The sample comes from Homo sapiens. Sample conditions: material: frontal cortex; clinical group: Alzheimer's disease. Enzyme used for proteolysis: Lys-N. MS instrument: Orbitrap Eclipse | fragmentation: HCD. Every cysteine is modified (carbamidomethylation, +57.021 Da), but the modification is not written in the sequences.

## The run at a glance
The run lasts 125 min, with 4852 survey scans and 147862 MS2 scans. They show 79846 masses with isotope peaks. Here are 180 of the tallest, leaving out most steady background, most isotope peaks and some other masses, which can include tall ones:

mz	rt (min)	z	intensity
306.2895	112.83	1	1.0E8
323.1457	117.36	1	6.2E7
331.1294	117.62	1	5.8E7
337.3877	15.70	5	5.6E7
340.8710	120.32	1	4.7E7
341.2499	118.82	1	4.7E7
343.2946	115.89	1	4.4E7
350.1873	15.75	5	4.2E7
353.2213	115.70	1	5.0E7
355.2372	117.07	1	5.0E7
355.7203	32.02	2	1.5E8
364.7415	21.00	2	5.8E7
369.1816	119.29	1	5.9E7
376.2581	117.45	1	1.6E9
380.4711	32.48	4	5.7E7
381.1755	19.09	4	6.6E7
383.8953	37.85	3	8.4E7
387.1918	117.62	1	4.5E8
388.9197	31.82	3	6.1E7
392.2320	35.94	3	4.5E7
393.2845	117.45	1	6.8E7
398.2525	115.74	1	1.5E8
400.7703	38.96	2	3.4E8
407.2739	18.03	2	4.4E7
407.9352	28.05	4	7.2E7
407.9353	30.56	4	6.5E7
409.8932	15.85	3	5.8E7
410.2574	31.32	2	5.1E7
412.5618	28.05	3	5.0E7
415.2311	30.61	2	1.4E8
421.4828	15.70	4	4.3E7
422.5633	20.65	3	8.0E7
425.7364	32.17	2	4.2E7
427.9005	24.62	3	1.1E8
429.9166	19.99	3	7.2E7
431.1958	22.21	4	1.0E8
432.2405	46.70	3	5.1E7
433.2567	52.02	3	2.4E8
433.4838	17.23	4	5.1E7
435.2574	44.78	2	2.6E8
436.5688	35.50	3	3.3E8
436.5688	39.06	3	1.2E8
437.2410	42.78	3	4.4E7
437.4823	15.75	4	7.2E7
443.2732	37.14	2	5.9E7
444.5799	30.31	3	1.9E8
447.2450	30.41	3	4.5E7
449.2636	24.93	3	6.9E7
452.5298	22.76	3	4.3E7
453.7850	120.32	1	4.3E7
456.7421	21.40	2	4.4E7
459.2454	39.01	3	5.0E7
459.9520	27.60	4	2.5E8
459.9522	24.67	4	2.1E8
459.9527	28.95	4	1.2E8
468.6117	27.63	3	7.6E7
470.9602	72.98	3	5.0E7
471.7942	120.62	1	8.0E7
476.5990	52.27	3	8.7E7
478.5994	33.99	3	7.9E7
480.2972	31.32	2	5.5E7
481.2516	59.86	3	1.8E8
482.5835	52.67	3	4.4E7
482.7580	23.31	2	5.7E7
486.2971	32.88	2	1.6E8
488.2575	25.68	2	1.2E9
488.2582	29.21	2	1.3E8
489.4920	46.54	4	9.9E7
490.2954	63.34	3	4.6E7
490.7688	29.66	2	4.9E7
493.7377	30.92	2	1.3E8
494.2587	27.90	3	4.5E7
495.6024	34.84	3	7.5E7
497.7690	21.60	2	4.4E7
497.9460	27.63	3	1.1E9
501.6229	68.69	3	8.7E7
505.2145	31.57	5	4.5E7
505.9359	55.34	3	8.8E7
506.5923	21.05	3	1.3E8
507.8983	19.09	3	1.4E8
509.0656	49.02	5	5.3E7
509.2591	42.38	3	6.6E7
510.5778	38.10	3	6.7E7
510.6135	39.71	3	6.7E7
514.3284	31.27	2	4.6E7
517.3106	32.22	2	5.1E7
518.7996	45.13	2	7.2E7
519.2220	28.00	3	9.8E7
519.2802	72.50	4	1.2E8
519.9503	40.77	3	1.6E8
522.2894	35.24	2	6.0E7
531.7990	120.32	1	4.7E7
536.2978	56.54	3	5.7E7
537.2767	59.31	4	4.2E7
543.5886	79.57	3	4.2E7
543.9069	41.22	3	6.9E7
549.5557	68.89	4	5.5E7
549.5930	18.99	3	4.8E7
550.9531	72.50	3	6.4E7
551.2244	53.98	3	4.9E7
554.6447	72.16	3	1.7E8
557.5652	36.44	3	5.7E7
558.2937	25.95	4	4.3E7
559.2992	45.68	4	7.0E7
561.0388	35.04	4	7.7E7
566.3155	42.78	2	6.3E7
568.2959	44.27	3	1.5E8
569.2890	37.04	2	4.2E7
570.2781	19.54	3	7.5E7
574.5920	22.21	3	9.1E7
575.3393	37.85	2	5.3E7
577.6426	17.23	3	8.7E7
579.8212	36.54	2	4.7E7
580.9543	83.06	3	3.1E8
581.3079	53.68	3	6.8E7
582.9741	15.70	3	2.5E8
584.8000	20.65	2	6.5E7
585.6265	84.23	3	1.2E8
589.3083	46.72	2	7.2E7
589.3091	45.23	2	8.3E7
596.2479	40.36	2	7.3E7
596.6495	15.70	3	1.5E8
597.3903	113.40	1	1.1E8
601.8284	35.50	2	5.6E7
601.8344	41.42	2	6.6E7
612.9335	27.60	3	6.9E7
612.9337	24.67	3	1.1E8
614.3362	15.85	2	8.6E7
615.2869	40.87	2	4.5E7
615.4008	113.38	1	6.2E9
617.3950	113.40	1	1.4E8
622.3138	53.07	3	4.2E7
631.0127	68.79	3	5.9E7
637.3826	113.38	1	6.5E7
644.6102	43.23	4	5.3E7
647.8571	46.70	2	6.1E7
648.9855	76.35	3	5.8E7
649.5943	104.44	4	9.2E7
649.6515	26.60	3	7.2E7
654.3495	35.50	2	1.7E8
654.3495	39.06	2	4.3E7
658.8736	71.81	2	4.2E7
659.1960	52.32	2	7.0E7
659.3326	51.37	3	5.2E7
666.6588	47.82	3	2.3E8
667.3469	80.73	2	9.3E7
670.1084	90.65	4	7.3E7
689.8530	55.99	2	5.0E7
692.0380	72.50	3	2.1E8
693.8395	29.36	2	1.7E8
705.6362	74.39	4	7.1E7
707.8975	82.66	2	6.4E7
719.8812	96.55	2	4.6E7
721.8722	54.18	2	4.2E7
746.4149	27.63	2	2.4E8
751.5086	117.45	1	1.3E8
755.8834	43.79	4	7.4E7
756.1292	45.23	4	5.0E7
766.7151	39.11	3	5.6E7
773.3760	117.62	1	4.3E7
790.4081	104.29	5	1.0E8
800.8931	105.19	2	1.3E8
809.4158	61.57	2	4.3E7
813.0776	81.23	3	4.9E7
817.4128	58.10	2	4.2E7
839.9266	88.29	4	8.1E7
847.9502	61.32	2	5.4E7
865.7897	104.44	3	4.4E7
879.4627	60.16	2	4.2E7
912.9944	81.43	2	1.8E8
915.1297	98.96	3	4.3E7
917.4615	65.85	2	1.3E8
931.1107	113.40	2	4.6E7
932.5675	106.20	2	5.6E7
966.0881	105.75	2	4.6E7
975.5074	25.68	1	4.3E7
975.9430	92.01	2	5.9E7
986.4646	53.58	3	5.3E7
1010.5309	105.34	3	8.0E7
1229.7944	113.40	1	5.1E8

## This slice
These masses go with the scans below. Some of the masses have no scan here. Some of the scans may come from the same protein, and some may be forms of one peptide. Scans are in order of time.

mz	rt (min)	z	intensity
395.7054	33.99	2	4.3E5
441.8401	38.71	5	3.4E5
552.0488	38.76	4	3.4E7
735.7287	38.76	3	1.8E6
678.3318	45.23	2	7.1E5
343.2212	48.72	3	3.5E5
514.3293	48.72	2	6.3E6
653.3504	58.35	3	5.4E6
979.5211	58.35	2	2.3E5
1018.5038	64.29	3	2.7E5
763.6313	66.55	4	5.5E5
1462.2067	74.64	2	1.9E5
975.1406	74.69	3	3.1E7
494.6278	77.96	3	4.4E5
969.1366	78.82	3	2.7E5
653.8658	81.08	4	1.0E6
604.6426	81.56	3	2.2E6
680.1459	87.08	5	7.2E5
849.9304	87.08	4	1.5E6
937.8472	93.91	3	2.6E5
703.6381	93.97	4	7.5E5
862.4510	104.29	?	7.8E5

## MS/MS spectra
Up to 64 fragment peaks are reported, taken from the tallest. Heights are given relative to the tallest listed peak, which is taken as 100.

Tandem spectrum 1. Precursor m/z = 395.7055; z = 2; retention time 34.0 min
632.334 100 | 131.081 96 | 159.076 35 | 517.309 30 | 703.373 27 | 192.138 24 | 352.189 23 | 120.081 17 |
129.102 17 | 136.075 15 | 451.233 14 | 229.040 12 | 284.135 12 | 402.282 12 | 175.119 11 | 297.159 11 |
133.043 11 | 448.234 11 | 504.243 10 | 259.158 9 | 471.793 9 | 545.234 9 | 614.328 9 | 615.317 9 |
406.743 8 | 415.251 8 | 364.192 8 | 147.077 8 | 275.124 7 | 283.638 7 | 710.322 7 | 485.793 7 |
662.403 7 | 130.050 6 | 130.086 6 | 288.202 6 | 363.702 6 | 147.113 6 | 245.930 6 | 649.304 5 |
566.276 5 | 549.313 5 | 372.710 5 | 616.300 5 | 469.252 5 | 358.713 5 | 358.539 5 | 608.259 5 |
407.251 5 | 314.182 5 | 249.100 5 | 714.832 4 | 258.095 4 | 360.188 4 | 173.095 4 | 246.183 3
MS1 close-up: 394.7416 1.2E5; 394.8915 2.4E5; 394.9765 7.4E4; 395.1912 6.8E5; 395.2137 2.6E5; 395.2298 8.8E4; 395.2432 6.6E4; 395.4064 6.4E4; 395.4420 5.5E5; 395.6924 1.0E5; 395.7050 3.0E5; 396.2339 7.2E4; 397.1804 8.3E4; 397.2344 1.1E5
Top hit: SADDRVK
How sure: very strong, 99%
Peak identities:
632.334 → y5
131.081 → a2
159.076 → b2
517.309 → y4
703.373 → y6
352.189 → y6++
129.102 → y1-H2O
402.282 → y3
259.158 → y4++
545.234 → b5
614.328 → y5-H2O
615.317 → y5-NH3
130.086 → y1-NH3
147.113 → y1
246.183 → y2

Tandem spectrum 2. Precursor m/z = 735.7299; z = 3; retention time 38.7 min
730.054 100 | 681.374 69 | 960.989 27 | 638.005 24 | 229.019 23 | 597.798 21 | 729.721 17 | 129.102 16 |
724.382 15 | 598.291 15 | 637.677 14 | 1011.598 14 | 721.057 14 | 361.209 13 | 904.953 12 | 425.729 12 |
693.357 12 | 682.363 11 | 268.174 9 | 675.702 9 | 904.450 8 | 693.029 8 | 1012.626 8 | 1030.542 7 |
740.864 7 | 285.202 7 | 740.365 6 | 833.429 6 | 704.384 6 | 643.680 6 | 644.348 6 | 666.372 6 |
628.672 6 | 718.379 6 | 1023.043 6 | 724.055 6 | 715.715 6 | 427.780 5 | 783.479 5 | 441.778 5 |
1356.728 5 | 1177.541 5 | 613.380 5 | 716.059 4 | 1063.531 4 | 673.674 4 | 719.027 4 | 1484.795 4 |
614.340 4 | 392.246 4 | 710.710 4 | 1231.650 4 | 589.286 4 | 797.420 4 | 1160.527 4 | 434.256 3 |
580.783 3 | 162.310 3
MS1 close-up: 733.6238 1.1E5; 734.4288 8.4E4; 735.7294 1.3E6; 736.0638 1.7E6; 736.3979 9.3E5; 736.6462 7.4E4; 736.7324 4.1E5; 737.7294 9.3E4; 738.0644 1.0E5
Top hit: KRLSQIGVENTEENRRLY
How sure: very strong, 99%
Peak identities:
730.054 → parent-NH3+++
960.989 → y16++
597.798 → y9++
729.721 → parent-H2O+++
1011.598 → b9
361.209 → y5++
904.953 → y15++ isotope
425.729 → y6++
268.174 → b2-NH3
904.450 → y15++
693.029 → y17+++
1030.542 → y17-NH3++
740.864 → y12++ isotope
285.202 → b2
740.365 → y12++
833.429 → y6-NH3
704.384 → y5-NH3
783.479 → b7
441.778 → b8++
1177.541 → y9-NH3
613.380 → b5
1063.531 → y8-NH3
1484.795 → b13
392.246 → b7++
589.286 → y9-NH3++

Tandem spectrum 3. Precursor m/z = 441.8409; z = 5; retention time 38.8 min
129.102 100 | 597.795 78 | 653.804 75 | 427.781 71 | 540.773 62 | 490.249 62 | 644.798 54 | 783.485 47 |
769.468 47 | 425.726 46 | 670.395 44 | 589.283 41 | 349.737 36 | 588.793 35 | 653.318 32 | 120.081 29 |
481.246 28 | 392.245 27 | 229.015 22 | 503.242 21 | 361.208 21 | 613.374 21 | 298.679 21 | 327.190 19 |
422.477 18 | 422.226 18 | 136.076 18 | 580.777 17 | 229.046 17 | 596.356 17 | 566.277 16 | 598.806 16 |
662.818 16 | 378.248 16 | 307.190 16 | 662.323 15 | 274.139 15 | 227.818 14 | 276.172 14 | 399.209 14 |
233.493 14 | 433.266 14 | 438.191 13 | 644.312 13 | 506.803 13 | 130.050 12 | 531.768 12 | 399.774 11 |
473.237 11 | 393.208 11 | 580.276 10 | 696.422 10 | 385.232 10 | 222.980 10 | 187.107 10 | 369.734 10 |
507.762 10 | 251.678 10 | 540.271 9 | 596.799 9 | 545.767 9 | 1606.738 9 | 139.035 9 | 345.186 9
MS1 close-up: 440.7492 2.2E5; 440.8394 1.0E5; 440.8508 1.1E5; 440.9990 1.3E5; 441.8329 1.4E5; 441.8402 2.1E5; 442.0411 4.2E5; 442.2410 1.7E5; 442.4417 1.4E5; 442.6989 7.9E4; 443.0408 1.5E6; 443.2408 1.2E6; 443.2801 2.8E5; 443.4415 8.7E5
The same neutral mass as scan 2, at another charge and at about the same time. Shared peaks include scan 2's b5, b7, b7++, y5++, y6++ and y9++.
Top hit: KRLSQIGVENTEENRRLY
How sure: strong, 90%
Peak identities:
597.795 → y9++
653.804 → y10-NH3++
540.773 → y8++
490.249 → y7++
783.485 → b7
425.726 → y6++
589.283 → y9-NH3++
588.793 → y9-H2O++
653.318 → y10-H2O++
481.246 → y7-H2O++
392.245 → b7++
361.208 → y5++
613.374 → b5
298.679 → b5-NH3++
136.076 → immonium Y
596.356 → b5-NH3
307.190 → b5++
662.323 → y10++
433.266 → b8-NH3++
531.768 → y8-H2O++

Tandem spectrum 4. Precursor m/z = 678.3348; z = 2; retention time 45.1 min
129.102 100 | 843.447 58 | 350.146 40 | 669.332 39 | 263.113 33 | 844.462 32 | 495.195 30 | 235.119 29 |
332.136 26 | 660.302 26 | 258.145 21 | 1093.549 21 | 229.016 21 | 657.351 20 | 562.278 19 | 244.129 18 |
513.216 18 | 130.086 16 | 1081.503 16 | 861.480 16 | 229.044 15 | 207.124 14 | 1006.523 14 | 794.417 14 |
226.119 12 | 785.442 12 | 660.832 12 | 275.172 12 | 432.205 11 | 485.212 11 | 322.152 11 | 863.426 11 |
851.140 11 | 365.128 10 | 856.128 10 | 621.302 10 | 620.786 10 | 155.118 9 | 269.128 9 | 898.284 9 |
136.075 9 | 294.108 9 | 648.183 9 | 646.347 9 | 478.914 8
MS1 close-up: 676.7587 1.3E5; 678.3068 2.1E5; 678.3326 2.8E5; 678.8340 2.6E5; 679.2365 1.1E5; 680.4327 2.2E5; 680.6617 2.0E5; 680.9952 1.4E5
Top hit: (+27.99)-PHSYPALSAEQK
How sure: weak, 40%
Other candidates: something unlisted (weak, 60%)
Peak identities:
129.102 → y1-H2O
843.447 → y8
350.146 → b3
669.332 → parent-H2O++
263.113 → b2
495.195 → b4-H2O
235.119 → a2
332.136 → b3-H2O
258.145 → y2-NH3
1093.549 → y10
657.351 → y6-H2O
562.278 → y5
513.216 → b4
130.086 → y1-NH3
1081.503 → b10
1006.523 → y9
275.172 → y2
432.205 → b8-H2O++
485.212 → a4
322.152 → a3
136.075 → immonium Y

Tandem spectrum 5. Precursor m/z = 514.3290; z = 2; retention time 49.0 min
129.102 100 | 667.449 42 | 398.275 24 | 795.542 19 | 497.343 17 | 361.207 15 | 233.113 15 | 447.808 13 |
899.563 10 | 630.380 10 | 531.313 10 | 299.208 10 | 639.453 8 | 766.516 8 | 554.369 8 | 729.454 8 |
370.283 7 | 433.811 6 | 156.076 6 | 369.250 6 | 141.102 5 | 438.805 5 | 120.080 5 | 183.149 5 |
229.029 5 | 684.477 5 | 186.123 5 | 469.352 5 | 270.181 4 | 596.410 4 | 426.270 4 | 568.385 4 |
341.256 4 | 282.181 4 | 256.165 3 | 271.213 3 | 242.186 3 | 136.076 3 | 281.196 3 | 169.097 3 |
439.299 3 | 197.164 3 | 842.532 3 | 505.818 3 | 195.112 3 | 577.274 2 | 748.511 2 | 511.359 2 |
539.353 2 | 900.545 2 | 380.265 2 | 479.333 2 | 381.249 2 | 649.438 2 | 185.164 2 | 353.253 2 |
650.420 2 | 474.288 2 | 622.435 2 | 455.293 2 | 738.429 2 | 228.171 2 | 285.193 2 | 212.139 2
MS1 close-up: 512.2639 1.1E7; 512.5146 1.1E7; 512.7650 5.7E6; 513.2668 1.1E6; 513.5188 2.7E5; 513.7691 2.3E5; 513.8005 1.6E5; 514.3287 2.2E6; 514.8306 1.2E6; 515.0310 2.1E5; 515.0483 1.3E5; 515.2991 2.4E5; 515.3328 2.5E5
Top hit: KGIVVGIKVD
How sure: very strong, 99%
Peak identities:
667.449 → b7
398.275 → b4
795.542 → b8
497.343 → b5
361.207 → y3
233.113 → y2
447.808 → b9++
899.563 → y9
630.380 → y6
531.313 → y5
299.208 → b3
639.453 → a7
554.369 → b6
729.454 → y7
370.283 → a4
369.250 → GIVV internal
438.805 → b9-H2O++
186.123 → b2
469.352 → a5
270.181 → GIV internal
341.256 → IKV internal
282.181 → b3-NH3
256.165 → VVG internal
271.213 → a3
242.186 → IK internal
281.196 → b3-H2O
169.097 → b2-NH3
439.299 → b9-NH3++
842.532 → y8
505.818 → parent-NH3++
380.265 → b4-H2O
479.333 → b5-H2O
381.249 → b4-NH3
649.438 → b7-H2O
650.420 → b7-NH3
474.288 → y4
228.171 → KV internal

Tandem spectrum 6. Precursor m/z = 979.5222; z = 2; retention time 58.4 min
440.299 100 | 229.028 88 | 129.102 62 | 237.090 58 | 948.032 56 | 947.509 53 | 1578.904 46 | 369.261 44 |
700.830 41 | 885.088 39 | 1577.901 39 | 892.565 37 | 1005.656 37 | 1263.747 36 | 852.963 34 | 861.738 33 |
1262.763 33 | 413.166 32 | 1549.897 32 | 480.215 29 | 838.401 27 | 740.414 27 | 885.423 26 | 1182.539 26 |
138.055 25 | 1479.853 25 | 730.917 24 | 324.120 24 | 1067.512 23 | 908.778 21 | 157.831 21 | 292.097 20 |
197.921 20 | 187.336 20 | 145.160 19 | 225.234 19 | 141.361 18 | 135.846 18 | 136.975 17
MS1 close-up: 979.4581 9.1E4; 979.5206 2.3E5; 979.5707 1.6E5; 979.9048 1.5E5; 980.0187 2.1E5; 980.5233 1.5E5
Top hit: RIVAPGKGILAADESVGSM(+15.99)A
How sure: strong, 90%
Peak identities:
440.299 → b4
237.090 → y2
1578.904 → b16 isotope
369.261 → b3
1577.901 → b16
892.565 → b9
1005.656 → b10
852.963 → b18-NH3++
1262.763 → b13
1549.897 → a16
480.215 → y5
730.917 → b15-H2O++
324.120 → y3
292.097 → GSM(+15.99) internal

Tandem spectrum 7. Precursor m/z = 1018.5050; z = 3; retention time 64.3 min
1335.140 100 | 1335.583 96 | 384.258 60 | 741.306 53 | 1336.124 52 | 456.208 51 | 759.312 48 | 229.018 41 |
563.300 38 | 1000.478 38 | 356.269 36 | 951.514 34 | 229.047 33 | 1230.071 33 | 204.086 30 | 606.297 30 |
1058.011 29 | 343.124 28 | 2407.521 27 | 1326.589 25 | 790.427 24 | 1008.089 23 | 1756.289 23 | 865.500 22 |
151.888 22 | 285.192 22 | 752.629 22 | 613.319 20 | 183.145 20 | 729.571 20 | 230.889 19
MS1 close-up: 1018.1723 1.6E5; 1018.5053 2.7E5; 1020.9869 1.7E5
Top hit: KGVVPLAGTDGETTTQGLDGLSERCAQYK as its M+2 isotope
How sure: weak, 55%
Other candidates: something unlisted (weak, 45%)
Peak identities:
384.258 → b4
606.297 → y10++
1326.589 → y11
285.192 → b3
613.319 → b13++

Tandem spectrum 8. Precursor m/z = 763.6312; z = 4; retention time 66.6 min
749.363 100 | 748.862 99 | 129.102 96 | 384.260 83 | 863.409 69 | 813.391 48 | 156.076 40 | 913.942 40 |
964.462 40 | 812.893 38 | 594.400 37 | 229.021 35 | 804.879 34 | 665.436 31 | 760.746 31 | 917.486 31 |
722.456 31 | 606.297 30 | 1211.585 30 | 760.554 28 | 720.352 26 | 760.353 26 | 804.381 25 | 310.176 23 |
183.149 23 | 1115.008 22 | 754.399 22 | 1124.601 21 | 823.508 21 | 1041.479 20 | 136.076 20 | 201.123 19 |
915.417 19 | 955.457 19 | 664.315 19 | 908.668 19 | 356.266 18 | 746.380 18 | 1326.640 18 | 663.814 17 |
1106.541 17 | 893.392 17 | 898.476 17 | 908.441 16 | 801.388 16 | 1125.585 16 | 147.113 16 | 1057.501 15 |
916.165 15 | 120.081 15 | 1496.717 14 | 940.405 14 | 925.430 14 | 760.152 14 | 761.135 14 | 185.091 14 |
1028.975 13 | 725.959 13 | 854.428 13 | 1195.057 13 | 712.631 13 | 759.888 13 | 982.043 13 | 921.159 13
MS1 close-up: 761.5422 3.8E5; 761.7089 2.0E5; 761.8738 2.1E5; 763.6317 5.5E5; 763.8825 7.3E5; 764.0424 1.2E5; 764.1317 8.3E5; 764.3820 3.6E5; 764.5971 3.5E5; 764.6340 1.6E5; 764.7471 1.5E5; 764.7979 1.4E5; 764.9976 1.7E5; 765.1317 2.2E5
Top hit: KGVVPLAGTDGETTTQGLDGLSERCAQYK
How sure: very strong, 99%
Peak identities:
749.363 → y13++ isotope
748.862 → y13++
129.102 → y1-H2O
384.260 → b4
863.409 → y15++
813.391 → y14++ isotope
913.942 → y16++
964.462 → y17++
812.893 → y14++
594.400 → b6
804.879 → y14-NH3++ isotope
665.436 → b7
722.456 → b8
606.297 → y10++
1211.585 → y10
720.352 → y12++
804.381 → y14-NH3++
310.176 → y2
1115.008 → y20++
1124.601 → b12
823.508 → b9
1041.479 → y8
136.076 → immonium Y
201.123 → LS internal
955.457 → y17-H2O++
664.315 → y11++ isotope
356.266 → a4
663.814 → y11++
147.113 → y1
1057.501 → y19++
1496.717 → y13
1028.975 → y18++

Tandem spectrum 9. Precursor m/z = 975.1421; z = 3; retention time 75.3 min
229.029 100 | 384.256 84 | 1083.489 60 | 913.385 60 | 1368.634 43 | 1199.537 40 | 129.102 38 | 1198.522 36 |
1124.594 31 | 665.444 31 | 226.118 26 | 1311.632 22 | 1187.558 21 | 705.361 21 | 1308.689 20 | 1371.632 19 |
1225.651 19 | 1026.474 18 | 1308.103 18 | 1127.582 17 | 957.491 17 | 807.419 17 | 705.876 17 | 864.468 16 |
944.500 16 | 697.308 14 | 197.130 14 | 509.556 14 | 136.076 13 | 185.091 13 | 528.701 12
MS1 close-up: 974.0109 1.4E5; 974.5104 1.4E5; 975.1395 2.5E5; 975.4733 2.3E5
Against scan 8, this peptide measures about 128.09 Da lighter. Shared peaks include scan 8's b4, b7 and b12. Shifted by that mass: scan 8's y8 to 913.385 (y7 here), y10 to 1083.489 (y9 here), y13 to 1368.634 (y12 here).
Top hit: KGVVPLAGTDGETTTQGLDGLSERCAQY
How sure: strong, 90%
Peak identities:
384.256 → b4
1083.489 → y9
913.385 → y7
1368.634 → y12
1198.522 → y10
1124.594 → b12
665.444 → b7
705.361 → b15-H2O++
1308.689 → b14-H2O
1225.651 → b13
1026.474 → y8
697.308 → y5
197.130 → VP internal
136.076 → immonium Y

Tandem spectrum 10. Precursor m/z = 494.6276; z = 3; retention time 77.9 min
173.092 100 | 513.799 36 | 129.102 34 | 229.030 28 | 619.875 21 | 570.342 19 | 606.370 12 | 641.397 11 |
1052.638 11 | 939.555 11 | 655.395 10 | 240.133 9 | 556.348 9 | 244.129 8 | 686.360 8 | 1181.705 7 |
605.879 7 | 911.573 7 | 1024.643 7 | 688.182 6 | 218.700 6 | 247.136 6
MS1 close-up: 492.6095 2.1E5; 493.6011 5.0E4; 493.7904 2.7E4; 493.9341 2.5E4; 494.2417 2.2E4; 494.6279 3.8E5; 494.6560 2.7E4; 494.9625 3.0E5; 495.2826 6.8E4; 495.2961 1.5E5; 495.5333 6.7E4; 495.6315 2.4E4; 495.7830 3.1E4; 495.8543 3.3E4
Top hit: KELSDIALRIVAPG
How sure: strong, 90%
Peak identities:
173.092 → y2
513.799 → b9++
619.875 → b11++
570.342 → b10++
655.395 → b12++
240.133 → b2-H2O
244.129 → y3

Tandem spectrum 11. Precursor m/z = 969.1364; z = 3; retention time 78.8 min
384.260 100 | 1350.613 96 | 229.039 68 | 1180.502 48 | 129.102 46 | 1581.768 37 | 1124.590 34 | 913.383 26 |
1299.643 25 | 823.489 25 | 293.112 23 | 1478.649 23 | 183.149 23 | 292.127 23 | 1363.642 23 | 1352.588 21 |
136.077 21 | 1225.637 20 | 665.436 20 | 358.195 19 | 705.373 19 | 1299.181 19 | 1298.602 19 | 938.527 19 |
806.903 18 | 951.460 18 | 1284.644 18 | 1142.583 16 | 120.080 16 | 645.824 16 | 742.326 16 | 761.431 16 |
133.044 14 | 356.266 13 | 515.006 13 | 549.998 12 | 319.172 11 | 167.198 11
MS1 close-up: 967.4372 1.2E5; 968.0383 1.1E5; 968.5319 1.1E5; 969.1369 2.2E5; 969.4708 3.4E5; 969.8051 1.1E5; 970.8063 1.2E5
Top hit: KGVVPLAGTDGETTTQGLD(-18.01)GLSERCAQY
How sure: very weak, 35%
Other candidates: something unlisted (moderate, 65%)
Peak identities:
384.260 → b4
1350.613 → y12
1180.502 → y10
1124.590 → b12
913.383 → y7
823.489 → b9
293.112 → y2-NH3
1478.649 → y13
292.127 → y2-H2O
136.077 → immonium Y
1225.637 → b13
665.436 → b7
705.373 → b15-H2O++
938.527 → b10
806.903 → b17++
133.044 → immonium C(cam)
356.266 → a4

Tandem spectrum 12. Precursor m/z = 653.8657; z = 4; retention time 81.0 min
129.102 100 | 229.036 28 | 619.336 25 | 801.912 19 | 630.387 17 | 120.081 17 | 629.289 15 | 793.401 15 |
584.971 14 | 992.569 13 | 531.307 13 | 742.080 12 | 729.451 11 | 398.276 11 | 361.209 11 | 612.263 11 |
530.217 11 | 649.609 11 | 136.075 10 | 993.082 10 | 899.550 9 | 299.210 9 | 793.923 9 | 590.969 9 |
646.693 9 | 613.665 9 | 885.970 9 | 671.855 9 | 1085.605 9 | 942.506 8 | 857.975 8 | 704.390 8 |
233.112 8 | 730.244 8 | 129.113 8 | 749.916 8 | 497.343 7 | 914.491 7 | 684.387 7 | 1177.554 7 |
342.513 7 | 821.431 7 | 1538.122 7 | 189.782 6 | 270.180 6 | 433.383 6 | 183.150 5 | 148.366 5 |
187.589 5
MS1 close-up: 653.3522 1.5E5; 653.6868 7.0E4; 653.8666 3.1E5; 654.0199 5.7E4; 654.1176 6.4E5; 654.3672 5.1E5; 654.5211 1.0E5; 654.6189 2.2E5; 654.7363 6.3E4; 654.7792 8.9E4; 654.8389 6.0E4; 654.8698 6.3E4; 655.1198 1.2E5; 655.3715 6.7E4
Against scan 5, this peptide measures about 1584.79 Da heavier. Shared peaks include scan 5's y2, y3, y5, y6, y7 and y9.
Top hit: KDDNGVPFVRTIQDKGIVVGIKVD
How sure: strong, 90%
Peak identities:
630.387 → y6
120.081 → immonium F
629.289 → b6
793.401 → b14++
992.569 → y18++
531.307 → y5
729.451 → y7
398.276 → KGIV internal
361.209 → y3
612.263 → b6-NH3
530.217 → b5
649.609 → parent-NH3++++
899.550 → y9
590.969 → b16+++
885.970 → b16++
671.855 → b12++
942.506 → b17++
233.112 → y2
129.113 → immonium R
270.180 → GIV internal

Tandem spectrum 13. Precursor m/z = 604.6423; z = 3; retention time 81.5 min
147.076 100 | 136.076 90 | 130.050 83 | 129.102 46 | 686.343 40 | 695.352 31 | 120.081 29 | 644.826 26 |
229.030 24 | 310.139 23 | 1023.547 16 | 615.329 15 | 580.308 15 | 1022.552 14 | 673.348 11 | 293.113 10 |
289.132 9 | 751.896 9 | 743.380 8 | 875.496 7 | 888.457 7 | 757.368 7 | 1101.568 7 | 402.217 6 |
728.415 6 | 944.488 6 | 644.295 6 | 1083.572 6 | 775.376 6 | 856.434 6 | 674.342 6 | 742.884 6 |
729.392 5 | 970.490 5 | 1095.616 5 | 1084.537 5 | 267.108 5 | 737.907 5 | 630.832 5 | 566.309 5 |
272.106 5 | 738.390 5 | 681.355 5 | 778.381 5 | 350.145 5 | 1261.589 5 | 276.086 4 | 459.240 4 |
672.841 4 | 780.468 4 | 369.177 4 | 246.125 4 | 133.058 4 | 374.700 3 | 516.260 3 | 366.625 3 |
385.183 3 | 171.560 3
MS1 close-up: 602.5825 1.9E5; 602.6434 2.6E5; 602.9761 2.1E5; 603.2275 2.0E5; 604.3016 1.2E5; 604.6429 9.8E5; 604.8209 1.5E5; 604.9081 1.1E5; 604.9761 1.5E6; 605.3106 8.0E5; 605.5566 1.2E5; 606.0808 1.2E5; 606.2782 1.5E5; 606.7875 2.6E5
Top hit: KCIGGVIFFHETLYQ
How sure: very strong, 99%
Peak identities:
147.076 → y1
136.076 → immonium Y
130.050 → y1-NH3
686.343 → b12-H2O++
695.352 → b12++
120.081 → immonium F
644.826 → b11++
310.139 → y2
1023.547 → b9 isotope
615.329 → b6
580.308 → b10++
1022.552 → b9
293.113 → y2-NH3
289.132 → b2
751.896 → b13++
743.380 → b13-NH3++
402.217 → b3
728.415 → b7
742.884 → b13-H2O++
267.108 → HE internal
272.106 → b2-NH3
459.240 → b4
516.260 → b5

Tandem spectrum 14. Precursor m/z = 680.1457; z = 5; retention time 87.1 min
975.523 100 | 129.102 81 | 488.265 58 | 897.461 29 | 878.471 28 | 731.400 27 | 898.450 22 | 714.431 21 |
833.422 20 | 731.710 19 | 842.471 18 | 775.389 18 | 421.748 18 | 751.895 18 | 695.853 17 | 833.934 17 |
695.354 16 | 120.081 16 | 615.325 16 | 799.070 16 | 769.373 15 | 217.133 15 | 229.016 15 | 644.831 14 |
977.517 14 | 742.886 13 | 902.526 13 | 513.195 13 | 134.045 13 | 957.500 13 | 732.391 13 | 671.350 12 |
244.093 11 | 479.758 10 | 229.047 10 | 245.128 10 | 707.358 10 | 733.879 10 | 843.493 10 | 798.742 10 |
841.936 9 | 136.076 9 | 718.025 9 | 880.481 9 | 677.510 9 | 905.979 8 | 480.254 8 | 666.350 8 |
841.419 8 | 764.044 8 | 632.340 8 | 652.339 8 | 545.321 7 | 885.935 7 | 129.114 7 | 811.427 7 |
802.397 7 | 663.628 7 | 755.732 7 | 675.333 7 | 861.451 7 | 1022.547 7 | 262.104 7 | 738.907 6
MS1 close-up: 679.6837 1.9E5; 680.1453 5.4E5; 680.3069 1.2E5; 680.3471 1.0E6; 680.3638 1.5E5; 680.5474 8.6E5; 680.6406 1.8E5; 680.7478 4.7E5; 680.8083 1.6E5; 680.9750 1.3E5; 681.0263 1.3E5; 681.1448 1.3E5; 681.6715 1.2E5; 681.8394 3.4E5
Against scan 13, this peptide measures about 1584.79 Da heavier. Recurring here: scan 13's b6, b9, b11++, b12++ and b13++.
Top hit: KCIGGVIFFHETLYQKDDNGVPFVRTIQD
How sure: very strong, 99%
Peak identities:
975.523 → y8
488.265 → y8++
897.461 → b15++
878.471 → y7
731.400 → y6
714.431 → PFVRTI internal
833.422 → b14++
751.895 → b13++
695.853 → b12++ isotope
695.354 → b12++
120.081 → immonium F
615.325 → b6
217.133 → PF-CO internal
644.831 → b11++
742.886 → b13-H2O++
134.045 → y1
957.500 → y8-H2O
244.093 → y2-H2O
479.758 → y8-NH3++
245.128 → PF internal
136.076 → immonium Y
718.025 → b18+++
841.419 → y21+++
632.340 → y5
129.114 → immonium R
802.397 → y14++
861.451 → y7-NH3
1022.547 → b9
262.104 → y2

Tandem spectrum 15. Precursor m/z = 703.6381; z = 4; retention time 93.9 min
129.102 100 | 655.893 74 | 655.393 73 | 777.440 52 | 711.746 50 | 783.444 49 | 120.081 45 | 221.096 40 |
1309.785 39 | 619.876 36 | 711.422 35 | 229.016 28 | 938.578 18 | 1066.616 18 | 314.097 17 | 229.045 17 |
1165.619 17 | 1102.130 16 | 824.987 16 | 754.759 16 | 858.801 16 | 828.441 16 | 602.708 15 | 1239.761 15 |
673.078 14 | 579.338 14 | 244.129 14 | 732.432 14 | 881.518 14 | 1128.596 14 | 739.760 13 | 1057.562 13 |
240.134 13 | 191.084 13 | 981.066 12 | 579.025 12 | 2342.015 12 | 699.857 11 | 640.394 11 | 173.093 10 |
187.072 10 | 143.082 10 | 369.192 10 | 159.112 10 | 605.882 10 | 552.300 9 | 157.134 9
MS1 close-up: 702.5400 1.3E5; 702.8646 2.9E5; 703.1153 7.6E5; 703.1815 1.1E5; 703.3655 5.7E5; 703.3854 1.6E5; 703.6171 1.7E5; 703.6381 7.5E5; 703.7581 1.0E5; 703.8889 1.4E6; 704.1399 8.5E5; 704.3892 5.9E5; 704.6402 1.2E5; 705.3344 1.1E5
Top hit: KELSDIALRIVAPGKGILAADESVGSMA
How sure: strong, 90%
Peak identities:
655.893 → b12++ isotope
655.393 → b12++
783.444 → b23+++
221.096 → y2
1309.785 → b12
619.876 → b11++
711.422 → b21+++
1066.616 → b21++
824.987 → b16++
673.078 → b20+++
244.129 → SVG internal
732.432 → b14++
240.134 → b2-H2O

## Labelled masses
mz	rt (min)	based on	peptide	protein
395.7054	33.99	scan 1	SADDRVK	ALDOC
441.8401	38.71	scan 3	KRLSQIGVENTEENRRLY	ALDOC
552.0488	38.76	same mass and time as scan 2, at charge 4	KRLSQIGVENTEENRRLY	ALDOC
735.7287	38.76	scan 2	KRLSQIGVENTEENRRLY	ALDOC
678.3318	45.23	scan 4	(+27.99)-PHSYPALSAEQK (only a guess)	ALDOC, if the peptide is right
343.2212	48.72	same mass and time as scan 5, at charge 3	KGIVVGIKVD	ALDOC
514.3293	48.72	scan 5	KGIVVGIKVD	ALDOC
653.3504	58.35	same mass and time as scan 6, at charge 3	RIVAPGKGILAADESVGSM(+15.99)A	ALDOC
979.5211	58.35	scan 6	RIVAPGKGILAADESVGSM(+15.99)A	ALDOC
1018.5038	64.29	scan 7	KGVVPLAGTDGETTTQGLDGLSERCAQYK as its M+2 isotope (uncertain)	ALDOC, if the peptide is right
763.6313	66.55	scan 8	KGVVPLAGTDGETTTQGLDGLSERCAQYK	ALDOC
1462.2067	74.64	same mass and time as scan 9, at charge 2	KGVVPLAGTDGETTTQGLDGLSERCAQY	ALDOC
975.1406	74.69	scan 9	KGVVPLAGTDGETTTQGLDGLSERCAQY	ALDOC
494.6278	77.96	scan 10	KELSDIALRIVAPG	ALDOC
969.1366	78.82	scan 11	KGVVPLAGTDGETTTQGLD(-18.01)GLSERCAQY (only a guess)	ALDOC, if the peptide is right
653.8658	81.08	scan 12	KDDNGVPFVRTIQDKGIVVGIKVD	ALDOC
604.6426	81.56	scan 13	KCIGGVIFFHETLYQ	ALDOC
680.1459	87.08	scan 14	KCIGGVIFFHETLYQKDDNGVPFVRTIQD	ALDOC
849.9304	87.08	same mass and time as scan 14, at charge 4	KCIGGVIFFHETLYQKDDNGVPFVRTIQD	ALDOC
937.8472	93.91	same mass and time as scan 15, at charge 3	KELSDIALRIVAPGKGILAADESVGSMA	ALDOC
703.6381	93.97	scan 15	KELSDIALRIVAPGKGILAADESVGSMA	ALDOC
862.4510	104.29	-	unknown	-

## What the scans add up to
- Scans 1, 2, 3, 5, 6, 8, 9, 10, 12, 13, 14 and 15: 11 peptides of Fructose-bisphosphate aldolase C (ALDOC, P09972). These scans cover residues 14-59 and 65-139 of its 364 residues. Scans 4, 7 and 11 may belong here too.